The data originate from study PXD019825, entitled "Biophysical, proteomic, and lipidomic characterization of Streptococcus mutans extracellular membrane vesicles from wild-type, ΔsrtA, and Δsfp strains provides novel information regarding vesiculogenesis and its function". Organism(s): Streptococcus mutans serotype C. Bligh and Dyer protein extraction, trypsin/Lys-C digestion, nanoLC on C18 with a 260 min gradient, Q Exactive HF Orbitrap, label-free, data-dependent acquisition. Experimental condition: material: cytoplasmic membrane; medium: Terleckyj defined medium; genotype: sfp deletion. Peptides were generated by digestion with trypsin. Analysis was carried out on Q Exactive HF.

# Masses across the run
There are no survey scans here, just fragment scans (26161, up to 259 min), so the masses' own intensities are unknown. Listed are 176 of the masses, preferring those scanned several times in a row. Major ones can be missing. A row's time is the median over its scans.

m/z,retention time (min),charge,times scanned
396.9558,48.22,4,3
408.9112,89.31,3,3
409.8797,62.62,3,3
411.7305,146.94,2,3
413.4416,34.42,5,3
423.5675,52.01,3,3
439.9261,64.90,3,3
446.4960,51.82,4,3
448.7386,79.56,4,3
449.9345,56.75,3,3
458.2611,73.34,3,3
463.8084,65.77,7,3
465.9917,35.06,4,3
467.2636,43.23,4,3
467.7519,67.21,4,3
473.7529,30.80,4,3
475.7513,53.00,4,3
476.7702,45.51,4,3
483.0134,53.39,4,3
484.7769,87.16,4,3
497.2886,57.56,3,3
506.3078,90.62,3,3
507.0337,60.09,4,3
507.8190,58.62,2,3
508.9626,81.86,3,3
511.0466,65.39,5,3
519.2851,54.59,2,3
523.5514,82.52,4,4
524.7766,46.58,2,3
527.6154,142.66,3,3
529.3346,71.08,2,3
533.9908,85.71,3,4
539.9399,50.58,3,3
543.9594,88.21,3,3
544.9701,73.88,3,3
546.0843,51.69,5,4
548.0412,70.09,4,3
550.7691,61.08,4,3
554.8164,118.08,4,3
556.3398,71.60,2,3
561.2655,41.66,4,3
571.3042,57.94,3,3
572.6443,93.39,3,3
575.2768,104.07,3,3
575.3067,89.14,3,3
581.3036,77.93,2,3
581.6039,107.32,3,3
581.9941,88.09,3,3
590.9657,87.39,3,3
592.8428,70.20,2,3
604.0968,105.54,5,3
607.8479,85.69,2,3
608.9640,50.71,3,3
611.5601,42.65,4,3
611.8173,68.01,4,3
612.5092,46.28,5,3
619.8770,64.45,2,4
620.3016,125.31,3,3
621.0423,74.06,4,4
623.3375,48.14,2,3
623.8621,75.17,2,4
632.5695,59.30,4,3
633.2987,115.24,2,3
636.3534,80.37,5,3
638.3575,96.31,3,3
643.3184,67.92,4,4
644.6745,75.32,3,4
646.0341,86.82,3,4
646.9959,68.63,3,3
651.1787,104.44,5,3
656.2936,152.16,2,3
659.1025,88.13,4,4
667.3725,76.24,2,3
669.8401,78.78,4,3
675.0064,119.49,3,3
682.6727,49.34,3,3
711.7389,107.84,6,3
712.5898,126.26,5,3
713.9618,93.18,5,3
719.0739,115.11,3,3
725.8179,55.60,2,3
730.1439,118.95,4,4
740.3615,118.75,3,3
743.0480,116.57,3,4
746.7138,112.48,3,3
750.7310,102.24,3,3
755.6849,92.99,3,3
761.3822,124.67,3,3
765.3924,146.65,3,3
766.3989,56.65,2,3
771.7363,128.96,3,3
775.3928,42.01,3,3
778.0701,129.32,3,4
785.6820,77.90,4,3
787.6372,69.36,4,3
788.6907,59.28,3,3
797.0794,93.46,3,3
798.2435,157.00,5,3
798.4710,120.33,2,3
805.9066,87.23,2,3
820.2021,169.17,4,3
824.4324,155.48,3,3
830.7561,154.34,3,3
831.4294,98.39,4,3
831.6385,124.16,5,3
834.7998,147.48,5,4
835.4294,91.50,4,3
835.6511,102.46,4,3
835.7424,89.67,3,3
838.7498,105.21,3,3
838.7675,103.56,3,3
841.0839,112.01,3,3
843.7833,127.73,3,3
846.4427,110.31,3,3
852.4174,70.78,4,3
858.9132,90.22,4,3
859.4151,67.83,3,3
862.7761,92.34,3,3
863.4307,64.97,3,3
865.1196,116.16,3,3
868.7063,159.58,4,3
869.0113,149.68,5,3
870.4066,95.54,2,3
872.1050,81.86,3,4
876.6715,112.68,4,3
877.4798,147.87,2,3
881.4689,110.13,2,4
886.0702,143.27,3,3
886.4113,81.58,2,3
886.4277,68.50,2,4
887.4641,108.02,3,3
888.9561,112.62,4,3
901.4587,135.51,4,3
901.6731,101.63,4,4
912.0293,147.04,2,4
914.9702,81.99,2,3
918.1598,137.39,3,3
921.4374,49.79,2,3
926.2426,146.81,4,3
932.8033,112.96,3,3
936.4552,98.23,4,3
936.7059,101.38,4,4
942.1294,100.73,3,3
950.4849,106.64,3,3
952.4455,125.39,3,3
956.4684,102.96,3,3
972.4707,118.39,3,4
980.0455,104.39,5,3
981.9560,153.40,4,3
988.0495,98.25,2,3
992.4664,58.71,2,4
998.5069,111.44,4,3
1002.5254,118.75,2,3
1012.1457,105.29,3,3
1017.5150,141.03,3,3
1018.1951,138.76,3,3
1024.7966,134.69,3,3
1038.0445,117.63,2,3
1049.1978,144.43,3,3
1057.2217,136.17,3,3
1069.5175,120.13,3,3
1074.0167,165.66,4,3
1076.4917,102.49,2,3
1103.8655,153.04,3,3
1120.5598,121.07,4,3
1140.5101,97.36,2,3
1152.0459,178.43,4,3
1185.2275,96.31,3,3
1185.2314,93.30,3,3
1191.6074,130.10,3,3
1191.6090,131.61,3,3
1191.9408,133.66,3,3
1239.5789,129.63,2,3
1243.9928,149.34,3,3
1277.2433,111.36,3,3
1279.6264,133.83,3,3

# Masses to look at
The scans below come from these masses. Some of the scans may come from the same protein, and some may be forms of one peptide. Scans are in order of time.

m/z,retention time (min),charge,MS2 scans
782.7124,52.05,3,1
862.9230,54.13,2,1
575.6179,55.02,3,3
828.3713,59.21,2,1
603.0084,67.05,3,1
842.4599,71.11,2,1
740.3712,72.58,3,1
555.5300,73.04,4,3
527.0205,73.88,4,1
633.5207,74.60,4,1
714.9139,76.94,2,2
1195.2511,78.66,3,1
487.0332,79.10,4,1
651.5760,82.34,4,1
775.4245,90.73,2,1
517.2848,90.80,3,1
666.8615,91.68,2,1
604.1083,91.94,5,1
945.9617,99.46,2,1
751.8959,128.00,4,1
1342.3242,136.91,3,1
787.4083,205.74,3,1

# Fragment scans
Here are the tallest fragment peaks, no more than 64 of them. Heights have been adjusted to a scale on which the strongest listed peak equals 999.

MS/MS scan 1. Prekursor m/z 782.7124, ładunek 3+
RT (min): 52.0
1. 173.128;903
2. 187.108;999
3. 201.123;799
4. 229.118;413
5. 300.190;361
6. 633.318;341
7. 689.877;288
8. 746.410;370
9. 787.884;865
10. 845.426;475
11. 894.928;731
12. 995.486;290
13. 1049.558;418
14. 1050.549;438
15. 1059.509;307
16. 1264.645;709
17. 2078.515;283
Assignments:
787.88 y13(2+)
894.93 y15(2+) +VD
1059.51 y18(2+) +ESL
229.12 b2 +VE
201.12 a2
300.19 internal SLV
Likeliest peptide: VEESLVDAHYSVLTDNRNER
Reliability: about even, 60%
Next best: none in contention
From: Proline--tRNA ligase (proS, Q8DSJ9), if the peptide is right

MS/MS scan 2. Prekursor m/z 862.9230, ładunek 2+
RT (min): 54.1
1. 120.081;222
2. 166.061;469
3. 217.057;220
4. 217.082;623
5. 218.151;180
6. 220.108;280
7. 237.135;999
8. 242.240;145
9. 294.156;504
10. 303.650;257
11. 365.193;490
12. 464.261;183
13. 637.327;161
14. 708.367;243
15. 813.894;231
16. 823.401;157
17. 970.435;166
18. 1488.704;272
Assignments:
218.15 y2 +AK
637.33 y6
708.37 y7 +A
823.40 y8 +D
1488.70 y14
237.14 b2 +VH
294.16 b3 +G
365.19 b4 +A
464.26 b5 +V
120.08 imm. F
Likeliest peptide: VHGAVQYFDASGFQAK
Reliability: almost certain, 99%
Next best: none in contention
From: dextransucrase (IGS65_003205, A0AAX1K432)

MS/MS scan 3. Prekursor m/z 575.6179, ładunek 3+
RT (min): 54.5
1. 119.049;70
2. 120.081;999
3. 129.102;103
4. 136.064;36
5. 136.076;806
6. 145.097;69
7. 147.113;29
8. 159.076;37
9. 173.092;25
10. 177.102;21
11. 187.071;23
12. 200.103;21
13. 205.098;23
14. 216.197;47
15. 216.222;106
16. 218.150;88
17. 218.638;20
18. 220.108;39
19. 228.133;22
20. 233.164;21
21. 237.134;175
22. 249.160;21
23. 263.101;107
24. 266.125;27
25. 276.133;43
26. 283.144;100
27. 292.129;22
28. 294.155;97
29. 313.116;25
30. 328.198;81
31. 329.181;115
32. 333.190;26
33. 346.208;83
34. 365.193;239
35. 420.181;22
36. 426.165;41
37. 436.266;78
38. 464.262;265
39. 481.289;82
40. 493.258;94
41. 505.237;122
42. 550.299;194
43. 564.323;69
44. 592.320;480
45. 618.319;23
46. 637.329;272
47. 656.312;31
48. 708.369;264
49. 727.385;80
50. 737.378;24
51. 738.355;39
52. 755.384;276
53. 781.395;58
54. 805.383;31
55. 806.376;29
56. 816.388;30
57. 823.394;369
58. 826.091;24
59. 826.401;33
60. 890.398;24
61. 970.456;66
The same neutral mass as scan 2, in a different charge state and at about the same time. Shared peaks include that scan's b2, b3, b4, b5, y2, y6, y7 and y8.
Assignments:
147.11 y1 +K
218.15 y2 +A
346.21 y3 +Q
550.30 y5 +GF
637.33 y6 +S
708.37 y7 +A
823.39 y8 +D
970.46 y9 +F
237.13 b2 +VH
294.16 b3 +G
365.19 b4 +A
464.26 b5 +V
592.32 b6 +Q
755.38 b7 +Y
129.10 y1-H2O
328.20 y3-H2O
329.18 y3-NH3
805.38 y8-H2O
737.38 b7-H2O
738.36 b7-NH3
436.27 a5
564.32 a6
727.39 a7
159.08 internal AS
177.10 internal GF-CO
187.07 internal DA
200.10 internal QA
205.10 internal GF
228.13 internal VQ
263.10 internal FD
266.13 internal HGA
276.13 internal FQ
292.13 internal QY
426.17 internal YFD
120.08 imm. F
136.08 imm. Y
Likeliest peptide: VHGAVQYFDASGFQAK
Reliability: almost certain, 99%
Next best: none in contention
From: dextransucrase (IGS65_003205, A0AAX1K432)

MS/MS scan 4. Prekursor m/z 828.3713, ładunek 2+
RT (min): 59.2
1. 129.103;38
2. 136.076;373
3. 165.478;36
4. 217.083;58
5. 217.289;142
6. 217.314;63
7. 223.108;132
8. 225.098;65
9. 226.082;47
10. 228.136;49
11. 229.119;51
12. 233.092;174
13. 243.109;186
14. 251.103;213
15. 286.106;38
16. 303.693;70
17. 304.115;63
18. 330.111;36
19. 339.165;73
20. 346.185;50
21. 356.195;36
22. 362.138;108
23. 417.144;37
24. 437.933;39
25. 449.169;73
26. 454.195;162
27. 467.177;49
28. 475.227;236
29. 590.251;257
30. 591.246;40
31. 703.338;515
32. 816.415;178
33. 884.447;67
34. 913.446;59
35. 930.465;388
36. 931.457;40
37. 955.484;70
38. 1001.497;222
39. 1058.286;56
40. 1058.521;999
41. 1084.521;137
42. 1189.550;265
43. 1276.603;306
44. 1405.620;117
Assignments:
346.19 y3 +NGR
475.23 y4 +E
590.25 y5 +D
703.34 y6 +L
816.42 y7 +I
930.47 y8 +N
1001.50 y9 +A
1058.52 y10 +G
1189.55 y11 +M
1276.60 y12 +S
1405.62 y13 +E
251.10 b2 +YS
467.18 b4 +ES
913.45 y8-NH3
233.09 b2-H2O
362.14 b3-H2O
449.17 b4-H2O
223.11 a2
217.08 internal SE
228.14 internal NI
229.12 internal LD
243.11 internal GAN
286.11 internal SES-H2O
304.12 internal SES
356.20 internal GANI
136.08 imm. Y
Likeliest peptide: YSESMGANILDENGR
Reliability: almost certain, 99%
Next best: none in contention
From: Proline--tRNA ligase (proS, Q8DSJ9)

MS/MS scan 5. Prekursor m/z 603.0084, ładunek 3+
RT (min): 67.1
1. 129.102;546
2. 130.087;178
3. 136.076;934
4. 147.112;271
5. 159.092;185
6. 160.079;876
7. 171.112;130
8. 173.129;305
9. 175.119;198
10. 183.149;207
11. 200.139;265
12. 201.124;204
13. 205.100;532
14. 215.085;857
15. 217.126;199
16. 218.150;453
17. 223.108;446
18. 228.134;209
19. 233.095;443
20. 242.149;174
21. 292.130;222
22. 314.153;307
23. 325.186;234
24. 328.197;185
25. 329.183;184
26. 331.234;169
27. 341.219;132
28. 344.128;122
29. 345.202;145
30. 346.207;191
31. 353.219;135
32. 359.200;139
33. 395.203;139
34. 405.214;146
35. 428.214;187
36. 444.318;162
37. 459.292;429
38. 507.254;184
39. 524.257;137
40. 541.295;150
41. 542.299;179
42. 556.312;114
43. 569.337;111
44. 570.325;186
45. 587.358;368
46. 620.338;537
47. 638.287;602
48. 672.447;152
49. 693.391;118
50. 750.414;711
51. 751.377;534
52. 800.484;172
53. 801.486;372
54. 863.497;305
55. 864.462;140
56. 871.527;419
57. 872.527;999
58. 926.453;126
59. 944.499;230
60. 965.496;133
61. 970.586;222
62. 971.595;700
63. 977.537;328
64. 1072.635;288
Assignments:
147.11 y1 +K
218.15 y2 +A
346.21 y3 +Q
459.29 y4 +I
750.41 y6 +YQ
863.50 y7 +L
977.54 y8 +N
507.25 b4
620.34 b5 +L
359.20 b6(2+) +P
129.10 y1-H2O
130.09 y1-NH3
200.14 y2-H2O
201.12 y2-NH3
328.20 y3-H2O
329.18 y3-NH3
570.33 y5-NH3
223.11 a2
325.19 internal PLN
341.22 internal LNL
405.21 internal LYQ
136.08 imm. Y
Likeliest peptide: SYKQLPLNLYQIQAK
Reliability: almost certain, 99%
Next best: none in contention
From: Proline--tRNA ligase (proS, Q8DSJ9)
Further peaks fit a co-eluting peptide: MTVAENLLIAK (2+), giving b2 233.10, y3 331.23, y4 444.32, y7 800.48, y8 871.53, y9 970.59

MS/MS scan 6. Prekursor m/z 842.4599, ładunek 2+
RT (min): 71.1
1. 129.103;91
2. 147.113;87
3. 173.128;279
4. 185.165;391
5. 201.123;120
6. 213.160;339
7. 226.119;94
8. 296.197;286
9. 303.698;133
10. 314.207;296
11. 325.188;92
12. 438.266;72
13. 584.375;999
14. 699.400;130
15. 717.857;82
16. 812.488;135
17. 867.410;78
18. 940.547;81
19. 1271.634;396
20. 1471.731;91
Assignments:
147.11 y1 +K
584.38 y5
699.40 y6 +D
812.49 y7 +I
940.55 y8 +Q
1271.63 y11 +SDE
213.16 b2 +LV
314.21 b3 +T
129.10 y1-H2O
296.20 b3-H2O
185.17 a2
173.13 internal VT-CO
201.12 internal VT
226.12 internal PQ
325.19 internal PQV
Likeliest peptide: LVTVSDEQIDPQVLK
Reliability: almost certain, 99%
Next best: none in contention
From: Oxidoreductase (SMU_728, Q8DUZ7)

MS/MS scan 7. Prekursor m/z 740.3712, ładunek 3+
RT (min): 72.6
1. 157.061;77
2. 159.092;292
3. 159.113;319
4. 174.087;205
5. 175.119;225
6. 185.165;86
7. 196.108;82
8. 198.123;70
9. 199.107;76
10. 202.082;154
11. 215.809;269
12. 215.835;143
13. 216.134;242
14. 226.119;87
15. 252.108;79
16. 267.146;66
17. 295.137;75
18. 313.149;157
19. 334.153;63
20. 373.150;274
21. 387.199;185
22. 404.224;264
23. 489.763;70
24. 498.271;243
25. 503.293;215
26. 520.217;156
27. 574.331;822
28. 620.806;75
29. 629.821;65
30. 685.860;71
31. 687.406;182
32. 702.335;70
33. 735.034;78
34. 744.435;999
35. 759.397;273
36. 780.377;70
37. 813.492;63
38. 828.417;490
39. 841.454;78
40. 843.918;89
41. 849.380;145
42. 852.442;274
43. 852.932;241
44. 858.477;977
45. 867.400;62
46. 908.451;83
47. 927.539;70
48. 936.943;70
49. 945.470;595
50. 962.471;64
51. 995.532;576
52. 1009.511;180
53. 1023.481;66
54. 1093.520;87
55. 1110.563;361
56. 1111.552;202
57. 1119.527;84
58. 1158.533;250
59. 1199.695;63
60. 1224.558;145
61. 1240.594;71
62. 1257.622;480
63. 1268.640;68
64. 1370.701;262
Assignments:
175.12 y1 +R
404.22 y4 +TGA
503.29 y5 +V
574.33 y6 +A
687.41 y7 +I
744.44 y8 +G
858.48 y9 +N
995.53 y10 +H
498.27 y10(2+)
1110.56 y11 +D
1257.62 y12 +F
1370.70 y13 +L
685.86 y13(2+)
759.40 y14(2+) +F
852.44 y15(2+) +W
945.47 y17(2+) +GE
1009.51 y18(2+) +K
202.08 b2 +NS
387.20 b4 +KG
849.38 b7 +EWF
962.47 b8 +L
1224.56 b10 +FD
908.45 b16(2+)
841.45 y9-NH3
489.76 y10-NH3(2+)
1093.52 y11-NH3
1240.59 y12-NH3
620.81 y12-NH3(2+)
843.92 y15-NH3(2+)
936.94 y17-NH3(2+)
313.15 b3-NH3
174.09 a2
198.12 internal SK-H2O
216.13 internal SK
252.11 internal HN
334.15 internal WF
373.15 internal GEW
520.22 internal GEWF
159.09 imm. W
Likeliest peptide: NSKGEWFLFDHNGIAVTGAR
Reliability: almost certain, 99%
Next best: none in contention
From: dextransucrase (IGS65_003205, A0AAX1K432)

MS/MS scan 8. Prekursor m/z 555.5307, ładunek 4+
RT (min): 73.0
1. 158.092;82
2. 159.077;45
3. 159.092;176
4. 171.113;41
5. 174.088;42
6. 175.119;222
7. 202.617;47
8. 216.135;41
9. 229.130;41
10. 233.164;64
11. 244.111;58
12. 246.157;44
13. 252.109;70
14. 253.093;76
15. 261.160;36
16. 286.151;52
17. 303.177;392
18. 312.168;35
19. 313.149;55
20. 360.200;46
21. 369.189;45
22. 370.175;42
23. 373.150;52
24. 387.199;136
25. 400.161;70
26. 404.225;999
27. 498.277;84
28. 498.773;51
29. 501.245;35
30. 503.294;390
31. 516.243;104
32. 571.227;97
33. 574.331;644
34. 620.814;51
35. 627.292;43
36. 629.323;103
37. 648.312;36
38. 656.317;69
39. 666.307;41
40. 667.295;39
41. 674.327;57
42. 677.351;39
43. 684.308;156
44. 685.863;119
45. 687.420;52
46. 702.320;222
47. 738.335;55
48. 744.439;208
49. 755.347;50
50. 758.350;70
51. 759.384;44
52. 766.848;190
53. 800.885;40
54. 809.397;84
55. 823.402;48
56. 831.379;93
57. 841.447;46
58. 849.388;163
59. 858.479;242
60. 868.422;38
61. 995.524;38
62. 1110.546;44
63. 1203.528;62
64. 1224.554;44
The same neutral mass as scan 7, at another charge and at about the same time. Shared peaks include that scan's y5, y6, y7, y8, y9, y10, y10(2+) and y13(2+).
Assignments:
175.12 y1 +R
246.16 y2 +A
303.18 y3 +G
404.23 y4 +T
202.62 y4(2+)
503.29 y5 +V
574.33 y6 +A
687.42 y7 +I
744.44 y8 +G
858.48 y9 +N
995.52 y10 +H
498.28 y10(2+)
629.32 y12(2+) +FD
685.86 y13(2+) +L
387.20 b4
516.24 b5 +E
702.32 b6 +W
849.39 b7 +F
1224.55 b10 +LFD
738.34 b12(2+) +HN
766.85 b13(2+) +G
823.40 b14(2+) +I
158.09 y1-NH3
229.13 y2-NH3
286.15 y3-NH3
841.45 y9-NH3
620.81 y12-NH3(2+)
677.35 y13-NH3(2+)
312.17 b3-H2O
313.15 b3-NH3
369.19 b4-H2O
370.18 b4-NH3
684.31 b6-H2O
831.38 b7-H2O
174.09 a2
674.33 a6
159.08 internal TG
171.11 internal GI
216.14 internal SK
233.16 internal FL-CO
252.11 internal HN
253.09 internal DH
261.16 internal FL
373.15 internal GEW
400.16 internal FDH
501.25 internal KGEW
159.09 imm. W
Likeliest peptide: NSKGEWFLFDHNGIAVTGAR
Reliability: almost certain, 99%
Next best: none in contention
From: dextransucrase (IGS65_003205, A0AAX1K432)

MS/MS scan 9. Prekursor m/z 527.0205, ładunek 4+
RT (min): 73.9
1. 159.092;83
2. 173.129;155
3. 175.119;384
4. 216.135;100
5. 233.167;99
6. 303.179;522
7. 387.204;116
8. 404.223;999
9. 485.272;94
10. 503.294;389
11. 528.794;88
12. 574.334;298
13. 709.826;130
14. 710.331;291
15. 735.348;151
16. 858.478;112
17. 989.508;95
Compared with scan 7, the neutral mass is about 114.04 Da lighter. Shared peaks include that scan's y1, y4, y5, y6 and y9. Moved by the same mass: that scan's b7 to 735.35 (b6 here).
Assignments:
175.12 y1 +R
303.18 y3 +GA
404.22 y4 +T
503.29 y5 +V
574.33 y6 +A
858.48 y9 +NGI
216.14 b2 +SK
735.35 b6
709.83 b12(2+)
387.20 y4-NH3
159.09 imm. W
Likeliest peptide: SKGEWFLFDHNGIAVTGAR
Reliability: almost certain, 99%
Next best: none in contention
From: dextransucrase (IGS65_003205, A0AAX1K432)

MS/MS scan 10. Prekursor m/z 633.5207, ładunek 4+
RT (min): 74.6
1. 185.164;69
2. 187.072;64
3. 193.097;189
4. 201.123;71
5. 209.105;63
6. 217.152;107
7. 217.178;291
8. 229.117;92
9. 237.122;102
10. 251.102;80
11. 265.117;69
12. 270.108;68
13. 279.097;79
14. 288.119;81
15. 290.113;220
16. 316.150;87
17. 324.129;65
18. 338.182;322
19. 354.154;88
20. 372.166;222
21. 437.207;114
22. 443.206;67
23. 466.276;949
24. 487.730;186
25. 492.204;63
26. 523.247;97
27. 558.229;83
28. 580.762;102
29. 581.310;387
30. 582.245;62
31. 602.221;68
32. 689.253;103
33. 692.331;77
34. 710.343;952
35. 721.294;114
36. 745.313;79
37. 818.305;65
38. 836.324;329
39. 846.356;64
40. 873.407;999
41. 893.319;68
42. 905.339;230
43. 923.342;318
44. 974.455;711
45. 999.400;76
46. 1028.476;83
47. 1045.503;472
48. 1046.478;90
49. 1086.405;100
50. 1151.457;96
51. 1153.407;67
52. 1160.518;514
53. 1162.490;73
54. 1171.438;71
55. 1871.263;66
Assignments:
466.28 y3 +YRK
710.34 y5 +ED
873.41 y6 +Y
437.21 y6(2+)
974.46 y7 +T
487.73 y7(2+)
523.25 y8(2+) +A
1160.52 y9 +D
580.76 y9(2+)
1171.44 b10
692.33 y5-H2O
187.07 internal AD
201.12 internal SL
229.12 internal LD
237.12 internal TY-CO
251.10 internal YS
265.12 internal TY
270.11 internal DAT-H2O
279.10 internal DY
288.12 internal DAT
316.15 internal DSL
324.13 internal HAD
354.15 internal SFH-H2O
372.17 internal SFH
443.21 internal SFHA
Likeliest peptide: DGYSFHADYDSLDATYEDYRK
Reliability: highly likely, 90%
Next best: none in contention
From: Proline--tRNA ligase (proS, Q8DSJ9)

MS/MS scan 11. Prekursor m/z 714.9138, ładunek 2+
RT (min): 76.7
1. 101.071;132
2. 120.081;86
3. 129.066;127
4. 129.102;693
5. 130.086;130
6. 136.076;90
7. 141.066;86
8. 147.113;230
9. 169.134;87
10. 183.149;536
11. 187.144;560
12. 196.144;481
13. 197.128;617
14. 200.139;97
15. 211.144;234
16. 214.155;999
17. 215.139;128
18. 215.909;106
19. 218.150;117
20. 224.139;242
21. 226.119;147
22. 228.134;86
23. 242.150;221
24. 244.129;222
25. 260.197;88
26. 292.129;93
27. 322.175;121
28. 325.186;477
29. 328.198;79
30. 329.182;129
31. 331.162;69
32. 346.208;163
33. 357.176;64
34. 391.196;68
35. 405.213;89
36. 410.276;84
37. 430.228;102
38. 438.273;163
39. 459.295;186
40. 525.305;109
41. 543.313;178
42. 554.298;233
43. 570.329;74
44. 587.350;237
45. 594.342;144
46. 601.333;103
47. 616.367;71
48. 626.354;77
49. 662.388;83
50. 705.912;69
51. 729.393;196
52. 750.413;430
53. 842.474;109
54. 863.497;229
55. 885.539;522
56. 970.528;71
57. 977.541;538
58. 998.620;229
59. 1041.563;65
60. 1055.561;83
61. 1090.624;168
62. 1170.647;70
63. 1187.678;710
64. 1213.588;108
Against scan 5, the neutral mass is about 378.19 Da lighter. The peaks in common include that scan's y1, y2, y3, y4, y6, y7 and y8. Moved by the same mass: scan 5's b5 to 242.15 (b2 here).
Assignments:
147.11 y1 +K
218.15 y2 +A
346.21 y3 +Q
459.30 y4 +I
587.35 y5 +Q
750.41 y6 +Y
863.50 y7 +L
977.54 y8 +N
1090.62 y9 +L
1187.68 y10 +P
594.34 y10(2+)
242.15 b2 +QL
842.47 b7
970.53 b8 +Q
129.10 y1-H2O
130.09 y1-NH3
200.14 y2-H2O
328.20 y3-H2O
329.18 y3-NH3
570.33 y5-NH3
1170.65 y10-NH3
224.14 b2-H2O
322.18 b3-NH3
662.39 b6-NH3
101.07 a1
214.16 a2
705.91 precursor-H2O(2+)
183.15 internal LP-CO
211.14 internal LP
228.13 internal LN
292.13 internal YQ
325.19 internal PLN
391.20 internal NLY
405.21 internal LYQ
438.27 internal LPLN
601.33 internal PLNLY
729.39 internal PLNLYQ
136.08 imm. Y
Likeliest peptide: QLPLNLYQIQAK
Reliability: almost certain, 99%
Next best: none in contention
From: Proline--tRNA ligase (proS, Q8DSJ9)

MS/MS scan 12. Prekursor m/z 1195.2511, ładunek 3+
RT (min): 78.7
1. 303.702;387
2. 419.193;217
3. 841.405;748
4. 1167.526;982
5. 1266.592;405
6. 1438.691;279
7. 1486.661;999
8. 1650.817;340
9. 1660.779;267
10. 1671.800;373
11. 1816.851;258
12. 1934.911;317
Assignments:
841.41 y8
1167.53 y10 +YY
1266.59 y11 +V
1486.66 y13 +GY
1671.80 y15 +GK
1438.69 b15
1650.82 b17 +LV
419.19 internal VFDG
Likeliest peptide: SLVNPNHGTSSSVTGLVFDGKGYVYYSTSGYQAK
Reliability: about even, 60%
Next best: none in contention
From: dextransucrase (IGS65_003205, A0AAX1K432), if the peptide is right

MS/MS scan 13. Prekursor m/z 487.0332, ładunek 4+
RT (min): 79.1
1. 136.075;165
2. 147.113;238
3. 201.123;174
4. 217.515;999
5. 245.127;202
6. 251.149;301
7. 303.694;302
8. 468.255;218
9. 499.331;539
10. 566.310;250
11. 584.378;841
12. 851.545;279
Assignments:
147.11 y1 +K
499.33 y9(2+)
584.38 y11(2+) +GL
Likeliest peptide: FSDSDLIGLPIRVTVGKK
Reliability: about even, 60%
Next best: none in contention
From: Proline--tRNA ligase (proS, Q8DSJ9), if the peptide is right

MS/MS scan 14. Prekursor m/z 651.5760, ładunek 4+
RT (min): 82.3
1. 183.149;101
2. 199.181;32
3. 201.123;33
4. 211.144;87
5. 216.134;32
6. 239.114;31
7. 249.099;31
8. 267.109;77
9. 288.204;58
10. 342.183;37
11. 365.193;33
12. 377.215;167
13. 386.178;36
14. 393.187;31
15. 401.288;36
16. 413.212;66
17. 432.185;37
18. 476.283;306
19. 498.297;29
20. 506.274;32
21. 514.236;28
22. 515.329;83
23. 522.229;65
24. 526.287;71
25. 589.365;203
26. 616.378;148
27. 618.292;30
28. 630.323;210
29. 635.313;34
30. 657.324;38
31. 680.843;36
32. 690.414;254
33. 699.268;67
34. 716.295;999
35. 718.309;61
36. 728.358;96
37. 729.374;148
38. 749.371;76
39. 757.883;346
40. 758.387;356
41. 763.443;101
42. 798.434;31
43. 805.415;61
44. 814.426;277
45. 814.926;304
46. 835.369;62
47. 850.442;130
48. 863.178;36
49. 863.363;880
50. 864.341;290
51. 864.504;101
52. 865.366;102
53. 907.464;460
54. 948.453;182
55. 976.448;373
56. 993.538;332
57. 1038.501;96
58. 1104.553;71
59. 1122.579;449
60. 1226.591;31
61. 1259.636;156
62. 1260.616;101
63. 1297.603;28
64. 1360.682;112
Assignments:
288.20 y2 +IR
401.29 y3 +L
515.33 y4 +N
616.38 y5 +T
763.44 y6 +F
993.54 y8 +ET
1122.58 y9 +E
1259.64 y10 +H
630.32 y10(2+)
1360.68 y11 +T
680.84 y11(2+)
729.37 y12(2+) +P
757.88 y13(2+) +G
814.43 y14(2+) +L
386.18 b3 +NRD
514.24 b4 +Q
716.30 b6 +SD
863.36 b7 +F
432.19 b7(2+)
976.45 b8 +I
749.37 y13-NH3(2+)
805.42 y14-H2O(2+)
699.27 b6-NH3
1226.59 b11-NH3
835.37 a7
948.45 a8
239.11 internal TH
249.10 internal HE-H2O
267.11 internal HE
393.19 internal GPTH
758.39 y13(2+) isotope
814.93 y14(2+) isotope
Likeliest peptide: NRDQSDFILGPTHEETFTNLIR
Reliability: almost certain, 99%
Next best: none in contention
From: Proline--tRNA ligase (proS, Q8DSJ9)

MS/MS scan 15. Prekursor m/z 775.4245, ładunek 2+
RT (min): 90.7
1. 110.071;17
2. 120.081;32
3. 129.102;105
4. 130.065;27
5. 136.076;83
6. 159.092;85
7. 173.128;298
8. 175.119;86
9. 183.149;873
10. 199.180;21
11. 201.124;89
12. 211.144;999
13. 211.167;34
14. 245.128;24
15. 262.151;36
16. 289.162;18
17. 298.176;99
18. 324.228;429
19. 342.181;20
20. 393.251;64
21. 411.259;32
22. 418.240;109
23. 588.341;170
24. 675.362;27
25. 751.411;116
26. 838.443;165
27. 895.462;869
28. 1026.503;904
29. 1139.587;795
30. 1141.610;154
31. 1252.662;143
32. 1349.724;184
Assignments:
175.12 y1 +R
262.15 y2 +S
418.24 y4 +GV
588.34 y6 +GI
751.41 y7 +Y
838.44 y8 +S
895.46 y9 +G
1026.50 y10 +M
1139.59 y11 +I
1252.66 y12 +I
1349.72 y13 +P
675.36 y13(2+)
201.12 b2 +SI
298.18 b3 +P
411.26 b4 +I
245.13 y2-NH3
393.25 b4-H2O
173.13 a2
183.15 internal IP-CO
211.14 internal IP
324.23 internal IPI
136.08 imm. Y
Likeliest peptide: SIPIIMGSYGIGVSR
Reliability: almost certain, 99%
Next best: none in contention
From: Proline--tRNA ligase (proS, Q8DSJ9)

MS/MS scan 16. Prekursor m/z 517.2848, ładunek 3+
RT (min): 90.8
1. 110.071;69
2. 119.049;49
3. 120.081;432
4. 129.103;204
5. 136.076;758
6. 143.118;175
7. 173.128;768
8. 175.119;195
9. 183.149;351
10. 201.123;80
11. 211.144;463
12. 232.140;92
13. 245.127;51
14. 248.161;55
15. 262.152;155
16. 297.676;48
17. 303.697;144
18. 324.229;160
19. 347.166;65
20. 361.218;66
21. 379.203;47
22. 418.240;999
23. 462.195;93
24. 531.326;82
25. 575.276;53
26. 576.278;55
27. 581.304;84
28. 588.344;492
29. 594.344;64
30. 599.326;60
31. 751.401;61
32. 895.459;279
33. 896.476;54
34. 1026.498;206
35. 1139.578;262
The same neutral mass as scan 15, at another charge and at about the same time. Recurring here: that scan's y1, y2, y4, y6, y7, y9, y10 and y11.
Assignments:
175.12 y1 +R
262.15 y2 +S
361.22 y3 +V
418.24 y4 +G
531.33 y5 +I
588.34 y6 +G
751.40 y7 +Y
895.46 y9 +GS
1026.50 y10 +M
1139.58 y11 +I
201.12 b2 +SI
245.13 y2-NH3
173.13 a2
183.15 internal IP-CO
211.14 internal IP
324.23 internal IPI
136.08 imm. Y
Likeliest peptide: SIPIIMGSYGIGVSR
Reliability: almost certain, 99%
Next best: none in contention
From: Proline--tRNA ligase (proS, Q8DSJ9)

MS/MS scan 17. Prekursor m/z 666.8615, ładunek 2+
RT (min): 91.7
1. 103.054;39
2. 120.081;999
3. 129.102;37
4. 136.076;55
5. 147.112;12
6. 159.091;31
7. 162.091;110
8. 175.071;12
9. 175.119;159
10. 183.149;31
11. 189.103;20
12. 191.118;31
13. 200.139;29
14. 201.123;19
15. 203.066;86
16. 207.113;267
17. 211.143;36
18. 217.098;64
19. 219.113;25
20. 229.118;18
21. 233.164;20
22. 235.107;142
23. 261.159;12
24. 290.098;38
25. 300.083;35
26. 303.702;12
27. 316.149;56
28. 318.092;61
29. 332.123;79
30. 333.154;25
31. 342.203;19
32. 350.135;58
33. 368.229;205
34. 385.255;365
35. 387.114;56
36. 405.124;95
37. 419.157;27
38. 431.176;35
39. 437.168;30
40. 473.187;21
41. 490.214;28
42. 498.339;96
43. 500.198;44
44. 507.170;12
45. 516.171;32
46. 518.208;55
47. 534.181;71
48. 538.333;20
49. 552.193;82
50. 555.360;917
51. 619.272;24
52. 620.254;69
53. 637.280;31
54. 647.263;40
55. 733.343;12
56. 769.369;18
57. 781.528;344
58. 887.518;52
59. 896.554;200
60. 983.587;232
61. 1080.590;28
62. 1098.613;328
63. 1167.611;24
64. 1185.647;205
Assignments:
175.12 y1 +R
385.26 y3 +PI
498.34 y4 +L
555.36 y5 +G
781.53 y7 +LI
896.55 y8 +D
983.59 y9 +S
1098.61 y10 +D
1185.65 y11 +S
235.11 b2 +FS
350.14 b3 +D
437.17 b4 +S
552.19 b5 +D
368.23 y3-NH3
538.33 y5-NH3
217.10 b2-H2O
332.12 b3-H2O
419.16 b4-H2O
534.18 b5-H2O
647.26 b6-H2O
207.11 a2
175.07 internal SD-CO
183.15 internal LP-CO
201.12 internal DL-CO
203.07 internal SD
211.14 internal LP
229.12 internal DL
290.10 internal SDS
300.08 internal DSD-H2O
316.15 internal SDL
318.09 internal DSD
342.20 internal DLI
405.12 internal SDSD
431.18 internal DSDL
120.08 imm. F
Likeliest peptide: FSDSDLIGLPIR
Reliability: almost certain, 99%
Next best: none in contention
From: Proline--tRNA ligase (proS, Q8DSJ9)

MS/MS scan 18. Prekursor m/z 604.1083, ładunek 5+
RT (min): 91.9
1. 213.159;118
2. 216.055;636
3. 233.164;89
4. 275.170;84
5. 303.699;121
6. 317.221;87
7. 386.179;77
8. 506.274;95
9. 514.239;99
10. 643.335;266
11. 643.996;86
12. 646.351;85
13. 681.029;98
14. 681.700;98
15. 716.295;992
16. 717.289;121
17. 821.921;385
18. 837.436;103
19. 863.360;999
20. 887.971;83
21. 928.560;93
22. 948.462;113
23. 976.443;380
Relative to scan 14, this peptide measures about 413.23 Da heavier. Shared peaks include scan 14's b3, b4, b6, b7 and b8. Shifted by that mass: scan 14's y4 to 928.56 (y8 here).
Assignments:
317.22 y3 +AVK
928.56 y8
643.34 y17(3+)
681.03 y18(3+) +L
386.18 b3 +NRD
514.24 b4 +Q
716.30 b6 +SD
863.36 b7 +F
976.44 b8 +I
Likeliest peptide: NRDQSDFILGPTHEETFTNLIRDAVK
Reliability: highly likely, 90%
Next best: none in contention
From: Proline--tRNA ligase (proS, Q8DSJ9)

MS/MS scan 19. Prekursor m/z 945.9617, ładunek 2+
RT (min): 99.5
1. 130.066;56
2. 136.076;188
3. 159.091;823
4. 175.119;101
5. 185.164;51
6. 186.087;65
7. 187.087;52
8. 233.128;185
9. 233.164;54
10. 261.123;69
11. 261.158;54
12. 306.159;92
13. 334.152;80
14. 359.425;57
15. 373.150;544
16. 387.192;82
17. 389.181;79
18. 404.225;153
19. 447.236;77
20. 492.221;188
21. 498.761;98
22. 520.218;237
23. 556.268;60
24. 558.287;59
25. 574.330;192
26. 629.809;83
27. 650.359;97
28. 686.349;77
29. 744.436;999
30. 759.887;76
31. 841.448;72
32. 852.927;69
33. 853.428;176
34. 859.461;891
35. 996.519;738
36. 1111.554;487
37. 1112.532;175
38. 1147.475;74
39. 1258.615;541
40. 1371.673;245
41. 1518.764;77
Against scan 9, the neutral mass is about 214.14 Da lighter. Shared peaks include scan 9's y1, y4 and y6.
Assignments:
175.12 y1 +R
404.23 y4 +TGA
574.33 y6 +AV
744.44 y8 +GI
859.46 y9 +N(deam)
996.52 y10 +H
498.76 y10(2+)
1111.55 y11 +D
1258.62 y12 +F
629.81 y12(2+)
686.35 y13(2+) +L
1518.76 y14 +F
759.89 y14(2+)
852.93 y15(2+) +W
373.15 b3 +GEW
520.22 b4 +F
1147.48 b9
841.45 y9-H2O
492.22 a4
233.16 internal FL-CO
261.16 internal FL
306.16 internal WF-CO
334.15 internal WF
447.24 internal WFL
159.09 imm. W
Likeliest peptide: GEWFLFDHN(deam)GIAVTGAR
Reliability: almost certain, 99%
Next best: none in contention
From: dextransucrase (IGS65_003205, A0AAX1K432)

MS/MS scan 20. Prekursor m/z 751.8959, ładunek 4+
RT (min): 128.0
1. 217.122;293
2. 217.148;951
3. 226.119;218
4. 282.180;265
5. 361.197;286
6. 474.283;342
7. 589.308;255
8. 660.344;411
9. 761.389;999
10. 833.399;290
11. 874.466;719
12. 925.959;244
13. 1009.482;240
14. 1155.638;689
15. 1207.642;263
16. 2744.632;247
Assignments:
361.20 y2 +WR
474.28 y3 +L
589.31 y4 +D
660.34 y5 +A
761.39 y6 +T
874.47 y7 +L
1155.64 y10 +PAL
833.40 b14(2+)
282.18 internal LAP
Likeliest peptide: IMREEFDKIGAVEM(ox)LAPALLTADLWR
Reliability: about even, 50%
Next best: IM(ox)REEFDKIGAVEMLAPALLTADLWR, less likely, 35%
The peaks do not settle the modification site.
From: Proline--tRNA ligase (proS, Q8DSJ9)

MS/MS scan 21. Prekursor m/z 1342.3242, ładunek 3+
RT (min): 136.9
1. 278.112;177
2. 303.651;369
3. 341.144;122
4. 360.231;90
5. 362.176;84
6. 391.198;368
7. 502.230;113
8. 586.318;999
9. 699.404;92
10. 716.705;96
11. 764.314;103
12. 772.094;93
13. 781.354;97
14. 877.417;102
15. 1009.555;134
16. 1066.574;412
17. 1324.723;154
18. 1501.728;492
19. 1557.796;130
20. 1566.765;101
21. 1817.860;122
Assignments:
360.23 y3 +NVK
586.32 y5 +PE
699.40 y6 +L
1009.56 y9 +PVN
1066.57 y10 +G
1557.80 y15
1501.73 y28(2+)
1817.86 y34(2+)
278.11 b2 +NY
391.20 b3 +L
781.35 b7
502.23 b5-NH3
764.31 b7-NH3
877.42 b8-NH3
341.14 internal PEN
Likeliest peptide: NYLGADFLEPAN(deam)EEEAREIFSASFGSLGPVNLPENVK
Reliability: highly likely, 85%
Next best: none in contention
From: Proline--tRNA ligase (proS, Q8DSJ9)

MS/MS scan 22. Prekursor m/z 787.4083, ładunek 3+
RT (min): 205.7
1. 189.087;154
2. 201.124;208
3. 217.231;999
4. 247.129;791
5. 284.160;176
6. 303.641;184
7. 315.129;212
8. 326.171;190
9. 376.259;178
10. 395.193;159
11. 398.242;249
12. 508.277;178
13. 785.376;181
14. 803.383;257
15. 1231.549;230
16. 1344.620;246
Assignments:
247.13 y2 +ID
189.09 b2 +ST
803.38 b8
1231.55 b12
1344.62 b13 +L
785.38 b8-H2O
201.12 internal LS
315.13 internal NAE
Likeliest peptide: STGDTIEVNAENLLETLSILID
Reliability: about even, 60%
Next best: none in contention
From: Proline--tRNA ligase (proS, Q8DSJ9), if the peptide is right

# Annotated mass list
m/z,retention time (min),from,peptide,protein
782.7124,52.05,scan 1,VEESLVDAHYSVLTDNRNER (uncertain),"proS, if the peptide is right"
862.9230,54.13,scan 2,VHGAVQYFDASGFQAK,dextransucrase (A0AAX1K432)
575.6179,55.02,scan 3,VHGAVQYFDASGFQAK,dextransucrase (A0AAX1K432)
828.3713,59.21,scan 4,YSESMGANILDENGR,proS
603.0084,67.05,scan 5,SYKQLPLNLYQIQAK,proS
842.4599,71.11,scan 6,LVTVSDEQIDPQVLK,Oxidoreductase (Q8DUZ7)
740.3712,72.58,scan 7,NSKGEWFLFDHNGIAVTGAR,dextransucrase (A0AAX1K432)
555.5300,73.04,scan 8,NSKGEWFLFDHNGIAVTGAR,dextransucrase (A0AAX1K432)
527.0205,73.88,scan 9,SKGEWFLFDHNGIAVTGAR,dextransucrase (A0AAX1K432)
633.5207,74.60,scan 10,DGYSFHADYDSLDATYEDYRK,proS
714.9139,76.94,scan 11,QLPLNLYQIQAK,proS
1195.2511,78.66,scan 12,SLVNPNHGTSSSVTGLVFDGKGYVYYSTSGYQAK (uncertain),"dextransucrase (A0AAX1K432), if the peptide is right"
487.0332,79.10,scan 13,FSDSDLIGLPIRVTVGKK (uncertain),"proS, if the peptide is right"
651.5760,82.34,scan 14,NRDQSDFILGPTHEETFTNLIR,proS
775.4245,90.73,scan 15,SIPIIMGSYGIGVSR,proS
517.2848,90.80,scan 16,SIPIIMGSYGIGVSR,proS
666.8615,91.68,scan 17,FSDSDLIGLPIR,proS
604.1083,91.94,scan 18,NRDQSDFILGPTHEETFTNLIRDAVK,proS
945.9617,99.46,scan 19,GEWFLFDHN(deam)GIAVTGAR,dextransucrase (A0AAX1K432)
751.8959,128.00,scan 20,IMREEFDKIGAVEM(ox)LAPALLTADLWR (site uncertain),proS
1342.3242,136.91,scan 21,NYLGADFLEPAN(deam)EEEAREIFSASFGSLGPVNLPENVK,proS
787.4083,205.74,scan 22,STGDTIEVNAENLLETLSILID (uncertain),"proS, if the peptide is right"

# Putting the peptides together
- Scans 2, 3, 7, 8, 9 and 19: 4 peptides of dextransucrase (IGS65_003205, A0AAX1K432). These scans cover residues 1204-1219 and 1313-1332 of its 1455 residues. Scan 12 may belong here too.
- Scans 4, 5, 10, 11, 14, 15, 16, 17, 18, 20 and 21: 10 peptides of Proline--tRNA ligase (proS, Q8DSJ9). These scans cover residues 56-81, 98-138, 159-179, 345-381, 455-484 and 566-577 of its 616 residues. Scans 1, 13 and 22 may belong here too.